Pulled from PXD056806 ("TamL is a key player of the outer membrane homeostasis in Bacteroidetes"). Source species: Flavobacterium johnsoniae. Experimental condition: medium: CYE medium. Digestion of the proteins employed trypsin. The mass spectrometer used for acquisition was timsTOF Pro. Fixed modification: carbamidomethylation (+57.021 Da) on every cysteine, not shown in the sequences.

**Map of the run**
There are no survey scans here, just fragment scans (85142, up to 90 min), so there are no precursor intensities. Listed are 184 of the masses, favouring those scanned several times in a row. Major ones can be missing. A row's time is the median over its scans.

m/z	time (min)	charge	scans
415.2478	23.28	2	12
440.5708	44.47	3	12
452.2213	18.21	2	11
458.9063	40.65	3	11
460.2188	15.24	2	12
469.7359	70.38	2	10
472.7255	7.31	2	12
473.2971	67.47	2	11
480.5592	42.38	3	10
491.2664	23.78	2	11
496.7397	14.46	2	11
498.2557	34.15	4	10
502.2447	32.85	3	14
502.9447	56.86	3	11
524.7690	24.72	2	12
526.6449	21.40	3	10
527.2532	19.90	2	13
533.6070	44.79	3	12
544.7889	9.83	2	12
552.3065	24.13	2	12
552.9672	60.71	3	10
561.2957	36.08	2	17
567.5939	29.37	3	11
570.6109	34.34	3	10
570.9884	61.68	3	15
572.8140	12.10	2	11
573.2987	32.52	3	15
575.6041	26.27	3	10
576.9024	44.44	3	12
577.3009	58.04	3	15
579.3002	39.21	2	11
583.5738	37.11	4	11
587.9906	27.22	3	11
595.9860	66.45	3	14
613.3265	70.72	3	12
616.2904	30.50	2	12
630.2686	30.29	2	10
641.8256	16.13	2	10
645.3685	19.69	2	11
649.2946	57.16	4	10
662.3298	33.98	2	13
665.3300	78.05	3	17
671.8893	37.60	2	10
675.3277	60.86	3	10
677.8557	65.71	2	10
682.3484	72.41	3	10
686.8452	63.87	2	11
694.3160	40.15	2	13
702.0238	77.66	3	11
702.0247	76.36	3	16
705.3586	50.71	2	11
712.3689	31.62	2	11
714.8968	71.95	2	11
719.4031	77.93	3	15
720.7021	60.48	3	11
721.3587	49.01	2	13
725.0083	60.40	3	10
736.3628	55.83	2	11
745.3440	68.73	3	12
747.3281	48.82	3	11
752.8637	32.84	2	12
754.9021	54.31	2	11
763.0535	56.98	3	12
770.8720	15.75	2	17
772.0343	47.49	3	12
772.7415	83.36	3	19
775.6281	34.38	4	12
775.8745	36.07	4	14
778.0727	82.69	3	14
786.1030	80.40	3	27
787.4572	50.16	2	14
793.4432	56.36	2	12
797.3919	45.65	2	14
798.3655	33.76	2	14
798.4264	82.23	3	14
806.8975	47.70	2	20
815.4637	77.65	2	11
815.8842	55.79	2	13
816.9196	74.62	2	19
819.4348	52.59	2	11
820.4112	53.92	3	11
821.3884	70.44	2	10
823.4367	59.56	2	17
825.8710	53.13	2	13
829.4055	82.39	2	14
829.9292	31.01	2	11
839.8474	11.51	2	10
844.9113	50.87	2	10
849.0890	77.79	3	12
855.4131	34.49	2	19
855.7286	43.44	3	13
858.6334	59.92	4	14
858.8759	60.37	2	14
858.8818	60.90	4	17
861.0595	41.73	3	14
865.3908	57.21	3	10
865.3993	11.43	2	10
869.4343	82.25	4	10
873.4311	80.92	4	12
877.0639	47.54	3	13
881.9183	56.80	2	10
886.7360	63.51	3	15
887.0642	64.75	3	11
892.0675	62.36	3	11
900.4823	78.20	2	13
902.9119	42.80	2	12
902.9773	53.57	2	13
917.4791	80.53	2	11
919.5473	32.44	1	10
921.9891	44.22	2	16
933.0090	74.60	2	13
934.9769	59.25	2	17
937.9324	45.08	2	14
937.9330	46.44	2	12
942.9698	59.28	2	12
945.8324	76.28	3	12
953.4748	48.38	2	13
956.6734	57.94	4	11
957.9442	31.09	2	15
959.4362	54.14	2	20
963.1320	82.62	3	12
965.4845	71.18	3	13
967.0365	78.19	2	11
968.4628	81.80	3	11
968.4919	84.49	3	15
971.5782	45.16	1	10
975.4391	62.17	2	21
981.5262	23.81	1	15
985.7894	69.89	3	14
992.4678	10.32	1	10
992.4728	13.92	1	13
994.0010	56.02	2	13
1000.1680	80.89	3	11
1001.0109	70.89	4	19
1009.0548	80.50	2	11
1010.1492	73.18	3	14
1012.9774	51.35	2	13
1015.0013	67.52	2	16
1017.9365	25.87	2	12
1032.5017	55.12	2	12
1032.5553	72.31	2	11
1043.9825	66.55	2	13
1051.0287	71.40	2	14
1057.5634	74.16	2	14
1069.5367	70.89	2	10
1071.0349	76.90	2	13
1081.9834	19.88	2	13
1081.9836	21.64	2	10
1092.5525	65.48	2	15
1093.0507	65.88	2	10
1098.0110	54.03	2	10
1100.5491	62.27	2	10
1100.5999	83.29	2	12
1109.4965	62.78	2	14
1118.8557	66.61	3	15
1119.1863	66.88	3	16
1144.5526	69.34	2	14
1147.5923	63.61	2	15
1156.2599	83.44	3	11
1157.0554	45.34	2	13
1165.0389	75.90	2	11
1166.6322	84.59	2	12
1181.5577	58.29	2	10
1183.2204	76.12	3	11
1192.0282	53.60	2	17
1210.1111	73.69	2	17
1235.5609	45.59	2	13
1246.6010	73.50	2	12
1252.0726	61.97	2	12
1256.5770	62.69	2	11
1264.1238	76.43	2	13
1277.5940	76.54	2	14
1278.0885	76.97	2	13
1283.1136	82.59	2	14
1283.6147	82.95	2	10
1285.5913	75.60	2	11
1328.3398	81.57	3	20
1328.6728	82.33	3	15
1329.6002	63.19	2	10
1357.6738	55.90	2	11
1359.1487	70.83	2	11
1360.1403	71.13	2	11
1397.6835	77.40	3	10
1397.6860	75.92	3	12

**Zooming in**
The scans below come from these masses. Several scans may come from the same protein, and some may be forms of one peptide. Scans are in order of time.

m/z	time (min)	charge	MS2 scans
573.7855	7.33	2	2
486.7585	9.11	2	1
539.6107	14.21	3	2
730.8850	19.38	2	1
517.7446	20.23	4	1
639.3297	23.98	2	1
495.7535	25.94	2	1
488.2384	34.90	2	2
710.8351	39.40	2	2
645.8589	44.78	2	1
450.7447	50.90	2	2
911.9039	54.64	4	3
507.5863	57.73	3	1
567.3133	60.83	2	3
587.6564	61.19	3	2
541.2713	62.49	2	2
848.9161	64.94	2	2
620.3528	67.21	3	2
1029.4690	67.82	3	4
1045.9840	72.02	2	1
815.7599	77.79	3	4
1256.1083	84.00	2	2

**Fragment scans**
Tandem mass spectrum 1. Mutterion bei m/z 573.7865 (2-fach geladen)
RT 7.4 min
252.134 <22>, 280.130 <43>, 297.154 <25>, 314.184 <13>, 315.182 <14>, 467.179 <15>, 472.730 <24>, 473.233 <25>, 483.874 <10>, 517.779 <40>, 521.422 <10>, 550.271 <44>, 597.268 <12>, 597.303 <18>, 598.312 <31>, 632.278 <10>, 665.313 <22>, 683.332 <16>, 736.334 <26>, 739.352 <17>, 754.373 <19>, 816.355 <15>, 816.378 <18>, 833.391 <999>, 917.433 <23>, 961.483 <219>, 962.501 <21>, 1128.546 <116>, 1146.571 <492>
Plausible peptides: {"NAKPADNNFR": "confident"}
Protein: OmpA/MotB domain protein (Fjoh_2321, A5FHI0)
Fragment annotation:
b(3)-NH3	297.15
b(3)	314.18
y(8)-NH3^2	472.73
y(8)-NH3^2 iso1	473.23
y(4)	550.27
b(6)	597.30
y(5)	665.31
y(6)	736.33
y(7)-NH3	816.36
y(7)	833.39
y(8)	961.48
precursor	1146.57

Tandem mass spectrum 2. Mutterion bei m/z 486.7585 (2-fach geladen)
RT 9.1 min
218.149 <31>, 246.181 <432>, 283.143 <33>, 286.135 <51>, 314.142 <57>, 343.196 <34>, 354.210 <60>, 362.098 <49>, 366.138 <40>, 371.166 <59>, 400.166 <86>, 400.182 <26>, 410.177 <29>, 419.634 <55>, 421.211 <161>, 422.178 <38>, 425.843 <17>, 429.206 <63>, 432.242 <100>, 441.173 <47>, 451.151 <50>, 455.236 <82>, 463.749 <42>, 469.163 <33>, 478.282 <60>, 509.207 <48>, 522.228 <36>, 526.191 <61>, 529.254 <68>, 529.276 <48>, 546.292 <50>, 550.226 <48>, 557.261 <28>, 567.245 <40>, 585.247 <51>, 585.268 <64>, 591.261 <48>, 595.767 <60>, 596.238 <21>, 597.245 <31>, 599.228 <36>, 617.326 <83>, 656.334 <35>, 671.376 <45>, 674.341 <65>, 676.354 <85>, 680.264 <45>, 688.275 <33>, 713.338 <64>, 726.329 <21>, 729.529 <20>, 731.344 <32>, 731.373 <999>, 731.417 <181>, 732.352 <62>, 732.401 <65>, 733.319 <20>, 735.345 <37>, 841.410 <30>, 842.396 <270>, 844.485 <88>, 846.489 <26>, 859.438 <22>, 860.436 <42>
Plausible peptides: {"LQGGANADVK": "confident"}
Protein: OmpA/MotB domain protein (Fjoh_2321, A5FHI0)
Fragment annotation:
y(2)	246.18
y(3)-H2O	343.20
int NADV	400.18
y(9)-H2O^2	421.21
y(4)	432.24
y(5)-NH3	529.25
y(5)	546.29
y(6)	617.33
y(7)-H2O	656.33
y(7)	674.34
y(8)	731.37
y(9)-H2O	841.41
y(9)-NH3	842.40
y(9)	859.44

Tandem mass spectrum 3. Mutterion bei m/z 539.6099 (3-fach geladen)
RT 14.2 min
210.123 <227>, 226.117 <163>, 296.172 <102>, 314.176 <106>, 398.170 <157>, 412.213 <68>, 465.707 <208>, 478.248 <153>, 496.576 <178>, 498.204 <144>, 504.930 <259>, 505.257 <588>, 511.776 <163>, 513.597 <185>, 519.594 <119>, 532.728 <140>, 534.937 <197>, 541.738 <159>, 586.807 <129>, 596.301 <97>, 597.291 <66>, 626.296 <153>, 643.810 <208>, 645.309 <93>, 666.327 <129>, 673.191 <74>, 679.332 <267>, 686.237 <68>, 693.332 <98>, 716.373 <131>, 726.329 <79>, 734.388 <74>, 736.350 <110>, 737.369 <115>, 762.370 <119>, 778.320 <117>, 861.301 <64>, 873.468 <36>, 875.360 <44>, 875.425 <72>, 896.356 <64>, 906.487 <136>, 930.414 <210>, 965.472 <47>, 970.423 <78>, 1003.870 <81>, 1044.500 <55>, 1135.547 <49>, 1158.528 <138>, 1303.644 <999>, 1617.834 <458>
Against scan 1, this peptide measures about 470.25 Da heavier. Shared peaks include scan 1's b(6). Moved by the same mass: that scan's y(5) to 1135.55 (y(9) here), y(7) to 1303.64 (y(11) here).
Plausible peptides: {"NAKPADNNFRDLNK": "probable"}
Protein: OmpA/MotB domain protein (Fjoh_2321, A5FHI0)
Fragment annotation:
b(3)-H2O	296.17
int PADN	398.17
b(6)	597.29
y(11)-NH3^2	643.81
b(7)-H2O	693.33
y(12)^2	716.37
y(7)	906.49
y(9)	1135.55
y(11)	1303.64

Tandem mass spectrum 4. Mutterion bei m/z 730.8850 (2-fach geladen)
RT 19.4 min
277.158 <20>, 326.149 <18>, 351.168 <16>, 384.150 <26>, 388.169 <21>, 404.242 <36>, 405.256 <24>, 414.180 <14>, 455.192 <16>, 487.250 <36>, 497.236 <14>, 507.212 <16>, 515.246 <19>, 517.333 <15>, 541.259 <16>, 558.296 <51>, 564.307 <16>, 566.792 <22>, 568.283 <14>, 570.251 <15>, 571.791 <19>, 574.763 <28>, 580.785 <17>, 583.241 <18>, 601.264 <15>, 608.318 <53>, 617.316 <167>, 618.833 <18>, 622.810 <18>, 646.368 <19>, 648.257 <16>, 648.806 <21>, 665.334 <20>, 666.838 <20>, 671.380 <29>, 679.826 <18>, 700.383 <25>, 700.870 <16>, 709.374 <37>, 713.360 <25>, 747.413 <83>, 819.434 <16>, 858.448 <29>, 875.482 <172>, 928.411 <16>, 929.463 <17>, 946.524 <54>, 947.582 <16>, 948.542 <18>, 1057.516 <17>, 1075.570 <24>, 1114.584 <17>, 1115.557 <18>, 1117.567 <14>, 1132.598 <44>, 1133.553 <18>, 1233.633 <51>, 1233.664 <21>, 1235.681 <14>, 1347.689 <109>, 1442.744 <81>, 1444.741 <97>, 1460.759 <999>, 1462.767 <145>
Plausible peptides: {"LNTGEAQTELKEK": "confident"}
Protein: Spermine/spermidine N-acetyltransferase (Fjoh_3300, A5FEQ7)
Fragment annotation:
y(3)	404.24
a(5)	487.25
b(5)-H2O	497.24
b(5)	515.25
y(4)	517.33
y(10)^2	566.79
b(6)-H2O	568.28
y(11)-H2O^2	608.32
y(11)^2	617.32
y(5)	646.37
y(12)-H2O^2	665.33
y(6)	747.41
y(7)-NH3	858.45
y(7)	875.48
y(8)	946.52
b(10)	1057.52
y(9)	1075.57
y(10)-H2O	1114.58
y(10)-NH3	1115.56
y(10)	1132.60
y(11)	1233.63
y(12)	1347.69
precursor	1460.76

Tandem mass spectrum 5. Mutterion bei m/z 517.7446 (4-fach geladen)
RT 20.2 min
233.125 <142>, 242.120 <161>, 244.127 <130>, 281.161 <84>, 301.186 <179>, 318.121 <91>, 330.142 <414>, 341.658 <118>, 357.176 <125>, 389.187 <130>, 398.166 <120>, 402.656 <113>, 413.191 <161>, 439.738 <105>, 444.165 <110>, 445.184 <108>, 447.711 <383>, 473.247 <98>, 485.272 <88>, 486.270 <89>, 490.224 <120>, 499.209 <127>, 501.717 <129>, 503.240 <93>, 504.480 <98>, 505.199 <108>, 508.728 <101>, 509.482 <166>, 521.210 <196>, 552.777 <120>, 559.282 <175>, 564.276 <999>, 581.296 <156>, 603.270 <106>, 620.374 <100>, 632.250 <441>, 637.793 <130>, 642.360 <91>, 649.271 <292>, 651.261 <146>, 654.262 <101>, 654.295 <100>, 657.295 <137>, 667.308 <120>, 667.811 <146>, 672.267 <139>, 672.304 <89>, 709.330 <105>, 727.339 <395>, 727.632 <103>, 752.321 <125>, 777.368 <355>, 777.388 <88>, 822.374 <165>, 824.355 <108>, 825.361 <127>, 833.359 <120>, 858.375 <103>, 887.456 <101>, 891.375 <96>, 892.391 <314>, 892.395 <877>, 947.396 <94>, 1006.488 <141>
Plausible peptides: {"QFKDTDGDGVIDKQDACR": "probable"}
Protein: OmpA/MotB domain protein (Fjoh_2321, A5FHI0)
Fragment annotation:
y(2)-NH3	318.12
y(6)^2	389.19
b(8)-H2O^2	445.18
int IDKQ	485.27
y(8)^2	503.24
y(4)	521.21
y(9)^2	552.78
y(5)-NH3	632.25
y(5)	649.27
y(12)^2	667.31
y(12)^2 iso1	667.81
y(6)	777.37
y(15)-NH3^2	824.36
y(7)	892.40

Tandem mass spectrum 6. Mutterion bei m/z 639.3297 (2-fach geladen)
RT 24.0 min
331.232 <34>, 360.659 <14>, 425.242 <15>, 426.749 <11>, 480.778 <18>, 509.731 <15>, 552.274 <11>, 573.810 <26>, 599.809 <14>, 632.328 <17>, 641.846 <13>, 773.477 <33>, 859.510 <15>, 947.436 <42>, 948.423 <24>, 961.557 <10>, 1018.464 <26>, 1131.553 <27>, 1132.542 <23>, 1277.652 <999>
Plausible peptides: {"MGETSGRLDAIK": "probable"}
Protein: OmpA/MotB domain protein (Fjoh_2321, A5FHI0)
Fragment annotation:
y(3)	331.23
y(9)^2	480.78
b(10)^2	509.73
y(11)^2	573.81
y(8)	859.51
b(9)	947.44
b(10)	1018.46
b(11)	1131.55
precursor	1277.65

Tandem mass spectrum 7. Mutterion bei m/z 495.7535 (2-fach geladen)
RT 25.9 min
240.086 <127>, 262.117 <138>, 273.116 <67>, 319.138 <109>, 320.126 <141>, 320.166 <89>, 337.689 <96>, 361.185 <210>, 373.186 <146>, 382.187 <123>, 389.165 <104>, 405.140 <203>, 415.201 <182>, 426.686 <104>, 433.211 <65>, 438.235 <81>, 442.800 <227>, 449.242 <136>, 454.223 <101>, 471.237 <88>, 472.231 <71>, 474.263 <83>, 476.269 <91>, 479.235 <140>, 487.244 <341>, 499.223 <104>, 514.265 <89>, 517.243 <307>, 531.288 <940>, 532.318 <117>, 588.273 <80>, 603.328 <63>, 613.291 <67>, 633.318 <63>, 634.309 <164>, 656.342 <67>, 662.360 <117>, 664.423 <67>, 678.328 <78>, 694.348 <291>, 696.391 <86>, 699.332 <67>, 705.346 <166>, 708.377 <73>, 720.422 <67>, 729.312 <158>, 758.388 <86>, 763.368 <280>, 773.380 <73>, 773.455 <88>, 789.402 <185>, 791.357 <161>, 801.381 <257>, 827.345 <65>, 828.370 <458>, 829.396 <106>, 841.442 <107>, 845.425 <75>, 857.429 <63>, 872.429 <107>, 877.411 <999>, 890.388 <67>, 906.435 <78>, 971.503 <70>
Plausible peptides: {"LNS[Dehydrated]YGIADR": "probable"}
Protein: OmpA/MotB domain protein (Fjoh_2321, A5FHI0)
Fragment annotation:
y(2)-NH3	273.12
y(3)	361.19
y(7)-H2O^2	373.19
y(7)^2	382.19
y(4)	474.26
precursor-NH3^2	487.24
b(5)-H2O	499.22
y(5)-NH3	514.27
b(5)	517.24
y(5)	531.29
b(6)-NH3	613.29
y(6)	694.35
y(7)	763.37
y(8)	877.41

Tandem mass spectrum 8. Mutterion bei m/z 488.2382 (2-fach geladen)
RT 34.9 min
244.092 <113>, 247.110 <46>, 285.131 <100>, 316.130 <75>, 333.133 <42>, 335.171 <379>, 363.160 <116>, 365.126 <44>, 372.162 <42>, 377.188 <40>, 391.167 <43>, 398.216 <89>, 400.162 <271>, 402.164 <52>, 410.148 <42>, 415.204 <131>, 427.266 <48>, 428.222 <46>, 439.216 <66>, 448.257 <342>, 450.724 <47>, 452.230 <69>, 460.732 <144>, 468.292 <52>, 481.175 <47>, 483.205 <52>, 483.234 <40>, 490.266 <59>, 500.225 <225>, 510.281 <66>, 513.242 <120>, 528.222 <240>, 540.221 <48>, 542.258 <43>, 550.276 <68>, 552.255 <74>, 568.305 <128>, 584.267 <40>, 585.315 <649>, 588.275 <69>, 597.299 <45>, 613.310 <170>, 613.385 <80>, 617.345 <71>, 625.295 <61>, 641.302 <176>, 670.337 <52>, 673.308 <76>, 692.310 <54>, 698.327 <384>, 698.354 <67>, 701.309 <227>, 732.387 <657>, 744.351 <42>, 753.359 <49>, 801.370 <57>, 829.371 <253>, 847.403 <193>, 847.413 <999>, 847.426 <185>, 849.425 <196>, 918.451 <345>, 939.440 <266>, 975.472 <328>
Plausible peptides: {"GADFHLGMK": "confident"}
Protein: OmpA/MotB domain protein (Fjoh_2321, A5FHI0)
Fragment annotation:
b(3)	244.09
y(3)	335.17
b(4)	391.17
int FHL	398.22
int DFH	400.16
y(7)-H2O^2	415.20
int HLGM	439.22
y(4)	448.26
y(8)-H2O^2	450.72
a(5)	500.23
int DFHL	513.24
b(5)	528.22
y(5)	585.32
a(6)	613.31
b(6)	641.30
b(7)	698.33
y(6)	732.39
a(8)	801.37
b(8)	829.37
y(7)	847.41
y(8)	918.45
precursor	975.47

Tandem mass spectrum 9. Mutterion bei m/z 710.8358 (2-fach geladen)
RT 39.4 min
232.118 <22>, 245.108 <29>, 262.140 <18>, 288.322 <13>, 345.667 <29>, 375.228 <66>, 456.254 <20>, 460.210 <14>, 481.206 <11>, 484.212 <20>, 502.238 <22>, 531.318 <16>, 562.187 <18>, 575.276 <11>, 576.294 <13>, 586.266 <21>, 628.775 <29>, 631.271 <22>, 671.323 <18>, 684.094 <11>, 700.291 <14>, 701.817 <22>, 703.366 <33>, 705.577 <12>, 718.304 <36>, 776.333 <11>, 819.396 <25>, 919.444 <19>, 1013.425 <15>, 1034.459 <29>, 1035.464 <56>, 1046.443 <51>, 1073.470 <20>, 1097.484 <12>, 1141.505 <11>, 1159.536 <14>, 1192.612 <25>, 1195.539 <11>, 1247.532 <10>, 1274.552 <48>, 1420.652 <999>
Plausible peptides: {"[Gln->pyro-Glu]-QFKDTDGDGVIDK": "confident"}
Protein: OmpA/MotB domain protein (Fjoh_2321, A5FHI0)
Fragment annotation:
y(2)	262.14
y(3)	375.23
int KDTD	460.21
b(4)-H2O	484.21
b(4)	502.24
y(5)	531.32
b(12)-H2O^2	628.78
b(6)-H2O	700.29
precursor-H2O^2	701.82
y(7)	703.37
b(6)	718.30
y(9)	919.44
y(10)	1034.46
b(10)	1046.44
b(11)-H2O	1141.51
b(11)	1159.54
b(12)	1274.55

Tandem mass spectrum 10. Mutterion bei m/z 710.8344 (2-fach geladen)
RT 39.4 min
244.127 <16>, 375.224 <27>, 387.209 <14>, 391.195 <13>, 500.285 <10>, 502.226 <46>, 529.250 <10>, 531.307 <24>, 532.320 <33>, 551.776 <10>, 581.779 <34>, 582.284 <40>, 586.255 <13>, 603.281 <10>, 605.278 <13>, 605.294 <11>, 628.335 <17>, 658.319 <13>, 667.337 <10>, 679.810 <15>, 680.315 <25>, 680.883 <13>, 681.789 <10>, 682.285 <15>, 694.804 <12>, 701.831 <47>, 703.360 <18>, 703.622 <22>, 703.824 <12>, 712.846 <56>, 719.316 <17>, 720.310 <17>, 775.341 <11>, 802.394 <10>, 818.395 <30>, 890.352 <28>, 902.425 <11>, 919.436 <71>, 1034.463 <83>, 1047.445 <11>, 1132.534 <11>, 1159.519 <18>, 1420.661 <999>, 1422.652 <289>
The same precursor as scan 9 and at about the same time. Shared peaks include scan 9's b(4), b(11), y(3), y(5), y(7), y(9) and y(10).
Plausible peptides: {"[Gln->pyro-Glu]-QFKDTDGDGVIDK": "confident"}
Protein: OmpA/MotB domain protein (Fjoh_2321, A5FHI0)
Fragment annotation:
y(2)-H2O	244.13
y(3)	375.22
b(3)	387.21
int FKD	391.20
b(4)	502.23
y(5)	531.31
y(11)^2	581.78
y(11)^2 iso1	582.28
b(5)-NH3	586.26
b(5)	603.28
y(6)-H2O	628.34
precursor-H2O^2	701.83
y(7)	703.36
b(7)	775.34
y(8)	818.40
b(8)	890.35
y(9)-NH3	902.43
y(9)	919.44
y(10)	1034.46
b(11)	1159.52
precursor	1420.66

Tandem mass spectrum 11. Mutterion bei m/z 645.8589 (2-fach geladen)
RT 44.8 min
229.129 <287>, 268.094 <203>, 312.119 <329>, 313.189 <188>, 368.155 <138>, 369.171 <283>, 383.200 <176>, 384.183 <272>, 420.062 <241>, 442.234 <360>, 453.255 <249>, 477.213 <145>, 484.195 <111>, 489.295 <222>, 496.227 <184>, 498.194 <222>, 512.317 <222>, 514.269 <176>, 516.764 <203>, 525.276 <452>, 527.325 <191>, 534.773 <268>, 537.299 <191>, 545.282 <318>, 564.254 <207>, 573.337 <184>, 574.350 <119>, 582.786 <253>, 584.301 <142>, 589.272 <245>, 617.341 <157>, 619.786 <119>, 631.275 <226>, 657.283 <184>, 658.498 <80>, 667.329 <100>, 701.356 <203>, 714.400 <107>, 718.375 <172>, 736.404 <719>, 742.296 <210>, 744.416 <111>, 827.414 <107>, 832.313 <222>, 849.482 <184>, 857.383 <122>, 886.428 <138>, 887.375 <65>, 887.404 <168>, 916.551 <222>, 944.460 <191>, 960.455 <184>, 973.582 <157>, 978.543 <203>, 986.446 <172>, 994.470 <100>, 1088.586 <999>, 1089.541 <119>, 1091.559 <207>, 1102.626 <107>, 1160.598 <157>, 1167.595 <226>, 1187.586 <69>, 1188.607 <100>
Plausible peptides: {"IAQELYNQALK": "probable"}
Protein: Spermine/spermidine N-acetyltransferase (Fjoh_3300, A5FEQ7)
Fragment annotation:
b(3)	313.19
b(4)	442.23
int YNQA	477.21
b(5)-H2O	537.30
y(9)-NH3^2	545.28
y(5)	573.34
b(6)-NH3	701.36
b(6)	718.38
y(6)	736.40
y(7)	849.48
y(8)	978.54
y(9)-H2O	1088.59
y(9)-NH3	1089.54
y(10)-NH3	1160.60

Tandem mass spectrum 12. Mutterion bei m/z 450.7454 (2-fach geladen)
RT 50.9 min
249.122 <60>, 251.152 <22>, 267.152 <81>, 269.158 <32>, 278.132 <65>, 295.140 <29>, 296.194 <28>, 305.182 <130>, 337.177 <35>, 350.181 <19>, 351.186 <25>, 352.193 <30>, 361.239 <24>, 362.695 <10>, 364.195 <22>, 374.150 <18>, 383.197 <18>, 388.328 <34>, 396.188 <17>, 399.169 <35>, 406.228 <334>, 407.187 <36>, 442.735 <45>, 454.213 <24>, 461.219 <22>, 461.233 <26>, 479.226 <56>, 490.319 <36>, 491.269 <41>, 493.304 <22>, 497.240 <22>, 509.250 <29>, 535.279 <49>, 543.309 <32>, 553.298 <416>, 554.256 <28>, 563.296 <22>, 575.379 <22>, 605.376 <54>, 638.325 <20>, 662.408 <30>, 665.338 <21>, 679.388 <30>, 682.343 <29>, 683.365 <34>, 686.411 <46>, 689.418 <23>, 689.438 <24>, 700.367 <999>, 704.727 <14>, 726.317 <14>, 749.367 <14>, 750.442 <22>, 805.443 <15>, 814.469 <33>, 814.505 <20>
Plausible peptides: {"SIFFTTGK": "confident"}
Protein: OmpA/MotB domain protein (Fjoh_2321, A5FHI0)
Fragment annotation:
int FT	249.12
y(3)	305.18
y(4)	406.23
int FFTT	497.24
y(5)-H2O	535.28
y(5)	553.30
y(6)-H2O	682.34
y(6)	700.37

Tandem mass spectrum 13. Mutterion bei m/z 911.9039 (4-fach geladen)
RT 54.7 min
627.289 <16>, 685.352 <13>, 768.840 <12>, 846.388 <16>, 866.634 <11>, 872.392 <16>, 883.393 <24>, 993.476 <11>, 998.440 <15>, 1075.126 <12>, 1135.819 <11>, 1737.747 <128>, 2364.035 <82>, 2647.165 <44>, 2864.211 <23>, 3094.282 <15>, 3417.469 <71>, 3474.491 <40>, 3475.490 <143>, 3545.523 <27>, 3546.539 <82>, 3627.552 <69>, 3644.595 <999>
Plausible peptides: {"VAGPVENNGCPWPDTDKDGVFDKDDACPDTAGPK": "possible"}
Protein: OmpA/MotB domain protein (Fjoh_2321, A5FHI0), if the peptide is right
Fragment annotation:
y(7)	685.35
y(14)^2	768.84
b(10)	998.44
y(32)^2	1737.75
y(22)	2364.04
y(24)	2647.17
y(26)	2864.21
y(31)	3417.47
y(32)	3474.49
y(32) iso1	3475.49
y(33)	3545.52
y(33) iso1	3546.54
precursor	3644.60

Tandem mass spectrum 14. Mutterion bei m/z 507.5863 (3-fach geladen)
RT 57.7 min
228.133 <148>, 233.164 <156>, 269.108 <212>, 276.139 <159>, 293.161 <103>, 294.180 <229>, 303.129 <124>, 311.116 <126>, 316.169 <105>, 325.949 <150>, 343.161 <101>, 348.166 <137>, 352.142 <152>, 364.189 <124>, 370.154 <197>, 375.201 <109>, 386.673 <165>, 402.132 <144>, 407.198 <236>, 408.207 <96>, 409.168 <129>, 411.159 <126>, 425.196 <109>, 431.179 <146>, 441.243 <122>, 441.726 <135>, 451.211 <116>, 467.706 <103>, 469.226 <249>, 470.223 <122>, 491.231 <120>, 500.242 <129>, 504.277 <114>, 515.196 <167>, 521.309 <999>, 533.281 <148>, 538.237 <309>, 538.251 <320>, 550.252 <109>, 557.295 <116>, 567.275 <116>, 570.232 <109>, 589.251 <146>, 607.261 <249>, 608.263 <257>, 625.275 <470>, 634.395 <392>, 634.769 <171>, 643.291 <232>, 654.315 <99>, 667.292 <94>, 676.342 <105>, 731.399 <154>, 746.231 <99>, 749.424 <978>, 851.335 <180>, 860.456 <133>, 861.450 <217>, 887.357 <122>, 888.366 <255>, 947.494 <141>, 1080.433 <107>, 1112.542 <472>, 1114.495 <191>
Plausible peptides: {"MHTVSSEDLNLFK": "confident"}
Protein: Cytokinin riboside 5'-monophosphate phosphoribohydrolase (Fjoh_4510, A5FBB5)
Fragment annotation:
b(2)	269.11
y(2)	294.18
int DLN	343.16
b(3)-H2O	352.14
b(3)	370.15
b(7)^2	386.67
b(4)-H2O	451.21
b(4)	469.23
y(4)-NH3	504.28
y(4)	521.31
b(5)-H2O	538.25
b(6)-H2O	625.28
y(5)	634.40
b(6)	643.29
y(6)-H2O	731.40
y(6)	749.42
y(7)-H2O	860.46
y(7)-NH3	861.45
b(8)	887.36
y(8)-H2O	947.49
b(10)	1114.50

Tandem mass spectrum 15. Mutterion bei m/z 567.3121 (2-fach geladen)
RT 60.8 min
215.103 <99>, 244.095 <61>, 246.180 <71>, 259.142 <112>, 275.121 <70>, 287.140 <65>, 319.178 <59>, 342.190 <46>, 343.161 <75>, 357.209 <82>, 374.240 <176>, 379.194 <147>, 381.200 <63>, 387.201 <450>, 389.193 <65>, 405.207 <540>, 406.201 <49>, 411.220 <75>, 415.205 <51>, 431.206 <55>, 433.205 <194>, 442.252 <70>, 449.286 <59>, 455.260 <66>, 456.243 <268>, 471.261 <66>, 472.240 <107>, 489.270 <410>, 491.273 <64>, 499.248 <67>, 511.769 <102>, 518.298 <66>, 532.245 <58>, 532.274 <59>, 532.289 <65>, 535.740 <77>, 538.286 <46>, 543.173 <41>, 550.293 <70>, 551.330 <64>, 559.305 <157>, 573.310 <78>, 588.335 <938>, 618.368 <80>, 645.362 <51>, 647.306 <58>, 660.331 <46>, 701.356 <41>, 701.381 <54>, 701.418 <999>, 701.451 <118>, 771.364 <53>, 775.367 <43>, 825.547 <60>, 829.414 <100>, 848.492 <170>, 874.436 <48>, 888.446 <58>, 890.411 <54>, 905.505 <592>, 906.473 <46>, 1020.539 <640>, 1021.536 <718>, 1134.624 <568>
Plausible peptides: {"LN[Deamidated]GFLVDQVK": "possible", "IN[Deamidated]GFLVDQVK": "possible"}
These differ only by I and L, which have the same mass.
Protein: OmpA/MotB domain protein (Fjoh_2321, A5FHI0)
Fragment annotation (best match):
int VD	215.10
int DQ	244.10
y(2)	246.18
int VDQ	343.16
y(3)-NH3	357.21
y(3)	374.24
b(4)	433.21
int LVDQ	456.24
y(4)-H2O	471.26
y(4)-NH3	472.24
y(4)	489.27
y(5)	588.34
b(6)	645.36
y(6)	701.42
y(7)	848.49
b(8)	888.45
y(8)	905.51
y(9)	1020.54
y(9) iso1	1021.54

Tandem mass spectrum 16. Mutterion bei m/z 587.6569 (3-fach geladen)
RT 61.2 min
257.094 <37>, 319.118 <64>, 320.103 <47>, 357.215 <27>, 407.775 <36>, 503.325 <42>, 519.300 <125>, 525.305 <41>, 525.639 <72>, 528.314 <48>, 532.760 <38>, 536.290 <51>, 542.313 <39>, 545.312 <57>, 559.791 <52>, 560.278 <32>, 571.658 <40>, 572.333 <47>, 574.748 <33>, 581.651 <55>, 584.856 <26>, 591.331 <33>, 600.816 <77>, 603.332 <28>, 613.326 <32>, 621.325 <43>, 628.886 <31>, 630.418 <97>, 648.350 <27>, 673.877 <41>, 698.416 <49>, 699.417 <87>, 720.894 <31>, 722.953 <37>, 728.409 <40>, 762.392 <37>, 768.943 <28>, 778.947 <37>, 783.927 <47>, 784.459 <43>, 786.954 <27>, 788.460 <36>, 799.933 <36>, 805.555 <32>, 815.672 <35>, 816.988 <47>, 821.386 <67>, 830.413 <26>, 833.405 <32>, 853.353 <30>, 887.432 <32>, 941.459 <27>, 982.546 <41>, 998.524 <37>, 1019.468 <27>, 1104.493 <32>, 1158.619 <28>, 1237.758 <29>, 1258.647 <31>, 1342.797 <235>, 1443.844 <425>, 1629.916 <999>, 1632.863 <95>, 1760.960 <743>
Plausible peptides: {"MGETSGRLDAIKEILK": "probable"}
Protein: OmpA/MotB domain protein (Fjoh_2321, A5FHI0)
Fragment annotation:
y(7)^2	407.78
precursor-H2O^3	581.65
b(12)-H2O^2	621.33
y(5)	630.42
y(14)^2	786.95
y(11)-H2O	1237.76
y(12)	1342.80
y(13)	1443.84
y(15)	1629.92
precursor	1760.96

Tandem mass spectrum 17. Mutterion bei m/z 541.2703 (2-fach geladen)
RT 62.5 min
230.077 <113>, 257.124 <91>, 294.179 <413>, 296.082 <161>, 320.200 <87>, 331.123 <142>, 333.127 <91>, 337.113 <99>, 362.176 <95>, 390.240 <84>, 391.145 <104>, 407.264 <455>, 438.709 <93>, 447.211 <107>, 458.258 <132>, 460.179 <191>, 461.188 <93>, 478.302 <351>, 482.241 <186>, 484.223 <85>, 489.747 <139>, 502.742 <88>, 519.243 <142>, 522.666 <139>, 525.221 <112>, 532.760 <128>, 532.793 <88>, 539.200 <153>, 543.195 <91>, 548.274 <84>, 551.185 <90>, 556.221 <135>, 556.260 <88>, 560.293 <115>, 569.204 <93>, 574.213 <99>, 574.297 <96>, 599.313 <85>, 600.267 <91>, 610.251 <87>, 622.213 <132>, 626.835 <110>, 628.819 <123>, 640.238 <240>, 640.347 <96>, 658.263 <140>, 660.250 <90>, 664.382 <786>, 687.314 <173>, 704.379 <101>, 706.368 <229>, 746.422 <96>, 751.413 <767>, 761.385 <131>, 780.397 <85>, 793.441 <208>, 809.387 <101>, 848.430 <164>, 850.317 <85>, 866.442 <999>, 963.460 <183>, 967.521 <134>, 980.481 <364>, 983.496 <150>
Plausible peptides: {"TNDSWAIFK": "confident"}
Protein: Cytokinin riboside 5'-monophosphate phosphoribohydrolase (Fjoh_4510, A5FBB5)
Fragment annotation:
int ND	230.08
y(2)	294.18
b(3)	331.12
y(3)-NH3	390.24
y(3)	407.26
int DSWA	460.18
y(4)	478.30
precursor-NH3^2	532.76
y(5)	664.38
y(6)	751.41
y(7)-H2O	848.43
y(7)	866.44
y(8)-NH3	963.46
y(8)	980.48

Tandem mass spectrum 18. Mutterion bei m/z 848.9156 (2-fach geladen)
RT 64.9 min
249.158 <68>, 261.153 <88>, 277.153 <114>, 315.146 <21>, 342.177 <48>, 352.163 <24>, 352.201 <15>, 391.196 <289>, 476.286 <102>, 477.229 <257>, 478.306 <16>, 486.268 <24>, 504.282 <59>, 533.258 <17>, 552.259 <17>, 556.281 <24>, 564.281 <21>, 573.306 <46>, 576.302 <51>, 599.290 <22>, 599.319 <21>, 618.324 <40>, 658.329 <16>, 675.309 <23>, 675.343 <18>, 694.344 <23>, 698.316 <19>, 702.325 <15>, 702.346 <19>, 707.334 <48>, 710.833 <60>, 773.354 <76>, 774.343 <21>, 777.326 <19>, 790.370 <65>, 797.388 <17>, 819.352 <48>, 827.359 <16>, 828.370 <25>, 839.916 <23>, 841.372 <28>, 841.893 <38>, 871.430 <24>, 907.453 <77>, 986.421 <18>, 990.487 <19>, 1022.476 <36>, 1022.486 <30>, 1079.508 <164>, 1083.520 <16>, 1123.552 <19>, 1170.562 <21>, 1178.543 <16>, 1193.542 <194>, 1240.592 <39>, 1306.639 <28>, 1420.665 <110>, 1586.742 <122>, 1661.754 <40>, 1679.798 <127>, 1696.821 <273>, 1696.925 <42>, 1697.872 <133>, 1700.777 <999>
Plausible peptides: {"YLNLNGDISMVSENK": "confident"}
Protein: OmpA/MotB domain protein (Fjoh_2321, A5FHI0)
Fragment annotation:
a(2)	249.16
y(2)	261.15
b(2)	277.15
int NLN	342.18
b(3)	391.20
a(4)	476.29
y(4)	477.23
b(4)-H2O	486.27
b(4)	504.28
y(5)	576.30
b(5)	618.32
b(6)-NH3	658.33
b(6)	675.34
y(13)-NH3^2	702.33
y(6)	707.33
y(13)^2	710.83
b(7)-NH3	773.35
b(7)	790.37
precursor-H2O^2	839.92
y(8)	907.45
b(9)	990.49
y(9)	1022.49
y(10)	1079.51
y(11)	1193.54
y(12)	1306.64
y(13)	1420.67
precursor	1696.82

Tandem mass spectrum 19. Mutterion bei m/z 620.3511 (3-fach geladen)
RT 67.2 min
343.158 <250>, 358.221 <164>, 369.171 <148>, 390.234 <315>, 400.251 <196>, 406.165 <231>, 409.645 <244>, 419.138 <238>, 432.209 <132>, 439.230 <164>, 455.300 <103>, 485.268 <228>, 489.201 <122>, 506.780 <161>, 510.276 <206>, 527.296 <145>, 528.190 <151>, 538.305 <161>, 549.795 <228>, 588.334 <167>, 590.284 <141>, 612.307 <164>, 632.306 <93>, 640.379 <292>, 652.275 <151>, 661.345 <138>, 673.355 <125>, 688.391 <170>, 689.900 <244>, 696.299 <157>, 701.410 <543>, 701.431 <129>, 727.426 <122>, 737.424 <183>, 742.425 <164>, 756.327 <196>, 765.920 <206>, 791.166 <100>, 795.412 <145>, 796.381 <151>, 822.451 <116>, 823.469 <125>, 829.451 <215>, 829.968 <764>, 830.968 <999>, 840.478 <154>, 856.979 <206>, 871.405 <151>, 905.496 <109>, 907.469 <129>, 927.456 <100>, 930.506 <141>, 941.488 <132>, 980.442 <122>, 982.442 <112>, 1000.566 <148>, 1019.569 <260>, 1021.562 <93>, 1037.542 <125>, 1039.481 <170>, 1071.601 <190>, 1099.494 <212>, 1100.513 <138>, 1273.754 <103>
Plausible peptides: {"SIANVNKLNGFLVDQVK": "confident"}
Protein: OmpA/MotB domain protein (Fjoh_2321, A5FHI0)
Fragment annotation:
int VDQ	343.16
b(4)-NH3	369.17
b(5)	485.27
y(9)^2	510.28
y(5)	588.33
y(6)	701.41
y(13)^2	737.42
b(8)-NH3	823.47
y(15)^2	829.97
b(8)	840.48
b(16)^2	856.98
y(8)	905.50
y(9)	1019.57

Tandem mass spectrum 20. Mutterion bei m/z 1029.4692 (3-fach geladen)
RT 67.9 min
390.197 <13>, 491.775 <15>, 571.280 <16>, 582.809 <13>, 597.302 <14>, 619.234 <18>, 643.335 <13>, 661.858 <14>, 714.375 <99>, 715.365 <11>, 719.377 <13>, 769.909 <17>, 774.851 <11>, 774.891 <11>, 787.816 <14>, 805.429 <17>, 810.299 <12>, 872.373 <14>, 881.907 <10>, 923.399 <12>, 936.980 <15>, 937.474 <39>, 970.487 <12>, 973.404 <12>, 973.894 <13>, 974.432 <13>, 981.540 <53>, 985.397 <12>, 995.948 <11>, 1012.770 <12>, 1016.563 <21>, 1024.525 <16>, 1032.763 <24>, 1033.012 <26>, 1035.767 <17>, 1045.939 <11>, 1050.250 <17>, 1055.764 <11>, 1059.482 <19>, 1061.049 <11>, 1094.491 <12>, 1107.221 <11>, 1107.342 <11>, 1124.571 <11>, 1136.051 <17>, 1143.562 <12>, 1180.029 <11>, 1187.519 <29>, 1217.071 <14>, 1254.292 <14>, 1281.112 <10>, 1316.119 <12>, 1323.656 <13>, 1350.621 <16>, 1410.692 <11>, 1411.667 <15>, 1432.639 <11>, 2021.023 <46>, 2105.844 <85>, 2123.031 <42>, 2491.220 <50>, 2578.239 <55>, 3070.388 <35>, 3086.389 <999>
Plausible peptides: {"GCPWKDSDGDSLLDNVDACPAVAGPVENK": "possible"}
Protein: OmpA/MotB domain protein (Fjoh_2321, A5FHI0), if the peptide is right
Fragment annotation:
y(3)	390.20
y(11)^2	571.28
y(6)	643.34
y(7)	714.38
b(18)^2	973.40
y(10)	981.54
b(9)-H2O	985.40
b(19)	2105.84
y(21)-H2O	2123.03

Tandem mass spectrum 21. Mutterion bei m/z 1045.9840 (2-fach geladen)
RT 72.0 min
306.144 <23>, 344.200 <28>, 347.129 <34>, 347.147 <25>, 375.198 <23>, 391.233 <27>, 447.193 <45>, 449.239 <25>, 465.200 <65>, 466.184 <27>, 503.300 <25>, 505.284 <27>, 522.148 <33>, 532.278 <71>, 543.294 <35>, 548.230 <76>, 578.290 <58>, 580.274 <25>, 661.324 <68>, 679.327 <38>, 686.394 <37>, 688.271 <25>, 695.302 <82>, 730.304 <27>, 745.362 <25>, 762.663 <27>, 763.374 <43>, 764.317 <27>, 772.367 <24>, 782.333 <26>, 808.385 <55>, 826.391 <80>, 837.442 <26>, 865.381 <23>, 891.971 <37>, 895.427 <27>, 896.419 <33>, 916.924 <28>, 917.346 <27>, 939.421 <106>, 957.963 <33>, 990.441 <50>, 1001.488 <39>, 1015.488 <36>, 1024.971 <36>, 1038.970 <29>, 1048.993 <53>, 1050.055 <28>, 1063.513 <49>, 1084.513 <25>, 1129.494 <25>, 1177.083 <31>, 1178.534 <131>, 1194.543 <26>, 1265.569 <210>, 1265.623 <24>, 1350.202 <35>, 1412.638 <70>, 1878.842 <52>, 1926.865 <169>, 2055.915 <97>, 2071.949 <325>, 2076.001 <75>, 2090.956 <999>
Plausible peptides: {"ITFSETFSDVNSEENMIK": "confident"}
Protein: Spermine/spermidine N-acetyltransferase (Fjoh_3300, A5FEQ7)
Fragment annotation:
b(3)-H2O	344.20
y(3)	391.23
b(4)	449.24
int TFSE	465.20
y(4)	505.28
b(5)	578.29
b(6)-H2O	661.32
b(6)	679.33
y(6)-H2O	745.36
y(6)	763.37
b(7)-H2O	808.39
b(7)	826.39
y(15)^2	865.38
b(8)-H2O	895.43
y(9)	1063.51
y(10)	1178.53
y(11)	1265.57
y(12)	1412.64
b(17)-H2O	1926.87
precursor	2090.96

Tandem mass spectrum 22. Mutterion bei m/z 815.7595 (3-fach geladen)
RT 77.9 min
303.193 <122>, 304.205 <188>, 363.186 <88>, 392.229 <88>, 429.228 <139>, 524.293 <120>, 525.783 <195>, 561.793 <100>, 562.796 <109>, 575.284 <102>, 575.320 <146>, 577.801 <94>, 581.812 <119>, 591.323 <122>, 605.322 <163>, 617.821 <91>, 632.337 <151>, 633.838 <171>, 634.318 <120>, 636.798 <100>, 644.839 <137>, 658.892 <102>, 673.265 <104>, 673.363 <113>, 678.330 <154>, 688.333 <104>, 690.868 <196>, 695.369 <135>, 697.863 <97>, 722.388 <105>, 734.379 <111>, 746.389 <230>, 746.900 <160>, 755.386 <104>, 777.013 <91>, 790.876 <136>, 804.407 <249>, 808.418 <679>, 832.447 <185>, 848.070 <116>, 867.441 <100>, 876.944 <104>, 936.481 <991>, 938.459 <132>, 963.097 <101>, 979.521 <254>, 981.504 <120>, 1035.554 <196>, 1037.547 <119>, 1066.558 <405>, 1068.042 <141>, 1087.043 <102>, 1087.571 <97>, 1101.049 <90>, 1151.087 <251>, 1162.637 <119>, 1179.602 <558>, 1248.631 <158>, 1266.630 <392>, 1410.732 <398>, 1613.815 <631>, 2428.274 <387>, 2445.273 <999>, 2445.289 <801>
Plausible peptides: {"FKTDINLFSISGSVQNDLYGVK": "probable"}
Protein: OmpA/MotB domain protein (Fjoh_2321, A5FHI0)
Fragment annotation:
y(10)^2	561.79
b(10)-NH3^2	581.81
b(5)	605.32
b(11)^2	633.84
b(14)-H2O^2	746.39
b(14)^2	755.39
y(7)	808.42
b(7)	832.45
b(16)-H2O^2	867.44
y(8)	936.48
b(8)	979.52
b(18)-H2O^2	981.50
y(9)	1035.55
b(9)	1066.56
y(11)	1179.60
y(12)-H2O	1248.63
y(12)	1266.63
b(13)	1410.73
y(15)	1613.82
precursor	2445.27

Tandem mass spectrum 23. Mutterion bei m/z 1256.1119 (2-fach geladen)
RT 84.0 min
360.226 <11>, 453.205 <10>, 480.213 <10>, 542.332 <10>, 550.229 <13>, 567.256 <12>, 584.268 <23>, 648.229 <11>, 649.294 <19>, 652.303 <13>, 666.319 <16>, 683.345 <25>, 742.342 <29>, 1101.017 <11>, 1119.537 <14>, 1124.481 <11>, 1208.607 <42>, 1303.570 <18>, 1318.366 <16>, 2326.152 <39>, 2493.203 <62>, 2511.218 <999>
Plausible peptides: {"NANNGLVNFDIMGPSFMFNIAPK": "possible"}
Protein: OmpA/MotB domain protein (Fjoh_2321, A5FHI0), if the peptide is right
Fragment annotation:
y(5)	542.33
b(6)-NH3	567.26
b(6)	584.27
b(7)-NH3	666.32
b(7)	683.35
y(11)	1208.61
y(21)	2326.15
precursor	2511.22

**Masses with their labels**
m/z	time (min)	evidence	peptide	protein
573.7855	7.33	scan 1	NAKPADNNFR	OmpA/MotB domain protein (A5FHI0)
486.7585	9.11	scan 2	LQGGANADVK	OmpA/MotB domain protein (A5FHI0)
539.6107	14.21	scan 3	NAKPADNNFRDLNK	OmpA/MotB domain protein (A5FHI0)
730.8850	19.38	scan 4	LNTGEAQTELKEK	Spermine/spermidine N-acetyltransferase (A5FEQ7)
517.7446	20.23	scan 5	QFKDTDGDGVIDKQDACR	OmpA/MotB domain protein (A5FHI0)
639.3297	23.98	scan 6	MGETSGRLDAIK	OmpA/MotB domain protein (A5FHI0)
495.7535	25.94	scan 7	LNS[Dehydrated]YGIADR	OmpA/MotB domain protein (A5FHI0)
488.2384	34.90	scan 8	GADFHLGMK	OmpA/MotB domain protein (A5FHI0)
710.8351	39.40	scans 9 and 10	[Gln->pyro-Glu]-QFKDTDGDGVIDK	OmpA/MotB domain protein (A5FHI0)
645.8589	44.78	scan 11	IAQELYNQALK	Spermine/spermidine N-acetyltransferase (A5FEQ7)
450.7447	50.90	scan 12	SIFFTTGK	OmpA/MotB domain protein (A5FHI0)
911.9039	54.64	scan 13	VAGPVENNGCPWPDTDKDGVFDKDDACPDTAGPK (uncertain)	OmpA/MotB domain protein (A5FHI0), if the peptide is right
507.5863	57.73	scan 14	MHTVSSEDLNLFK	Cytokinin riboside 5'-monophosphate phosphoribohydrolase (A5FBB5)
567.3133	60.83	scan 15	LN[Deamidated]GFLVDQVK (I or L uncertain)	OmpA/MotB domain protein (A5FHI0)
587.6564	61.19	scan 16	MGETSGRLDAIKEILK	OmpA/MotB domain protein (A5FHI0)
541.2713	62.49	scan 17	TNDSWAIFK	Cytokinin riboside 5'-monophosphate phosphoribohydrolase (A5FBB5)
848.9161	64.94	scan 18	YLNLNGDISMVSENK	OmpA/MotB domain protein (A5FHI0)
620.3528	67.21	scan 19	SIANVNKLNGFLVDQVK	OmpA/MotB domain protein (A5FHI0)
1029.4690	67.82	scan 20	GCPWKDSDGDSLLDNVDACPAVAGPVENK (uncertain)	OmpA/MotB domain protein (A5FHI0), if the peptide is right
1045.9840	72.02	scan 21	ITFSETFSDVNSEENMIK	Spermine/spermidine N-acetyltransferase (A5FEQ7)
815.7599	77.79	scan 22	FKTDINLFSISGSVQNDLYGVK	OmpA/MotB domain protein (A5FHI0)
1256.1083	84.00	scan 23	NANNGLVNFDIMGPSFMFNIAPK (uncertain)	OmpA/MotB domain protein (A5FHI0), if the peptide is right

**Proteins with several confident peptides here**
- Scans 1, 2, 3, 5, 6, 7, 8, 9, 10, 12, 15, 16, 18, 19 and 22: 14 peptides of OmpA/MotB domain protein (Fjoh_2321, A5FHI0). These scans cover residues 48-69, 123-139, 190-199, 269-282, 362-385, 440-448, 455-472, 616-623 and 631-646 of its 727 residues. Scans 13, 20 and 23 may belong here too.
- Scans 4, 11 and 21: 3 peptides of Spermine/spermidine N-acetyltransferase (Fjoh_3300, A5FEQ7). These scans cover residues 23-40, 77-89 and 108-118 of its 175 residues.
- Scans 14 and 17: 2 peptides of Cytokinin riboside 5'-monophosphate phosphoribohydrolase (Fjoh_4510, A5FBB5). These scans cover residues 28-36 and 205-217 of its 242 residues.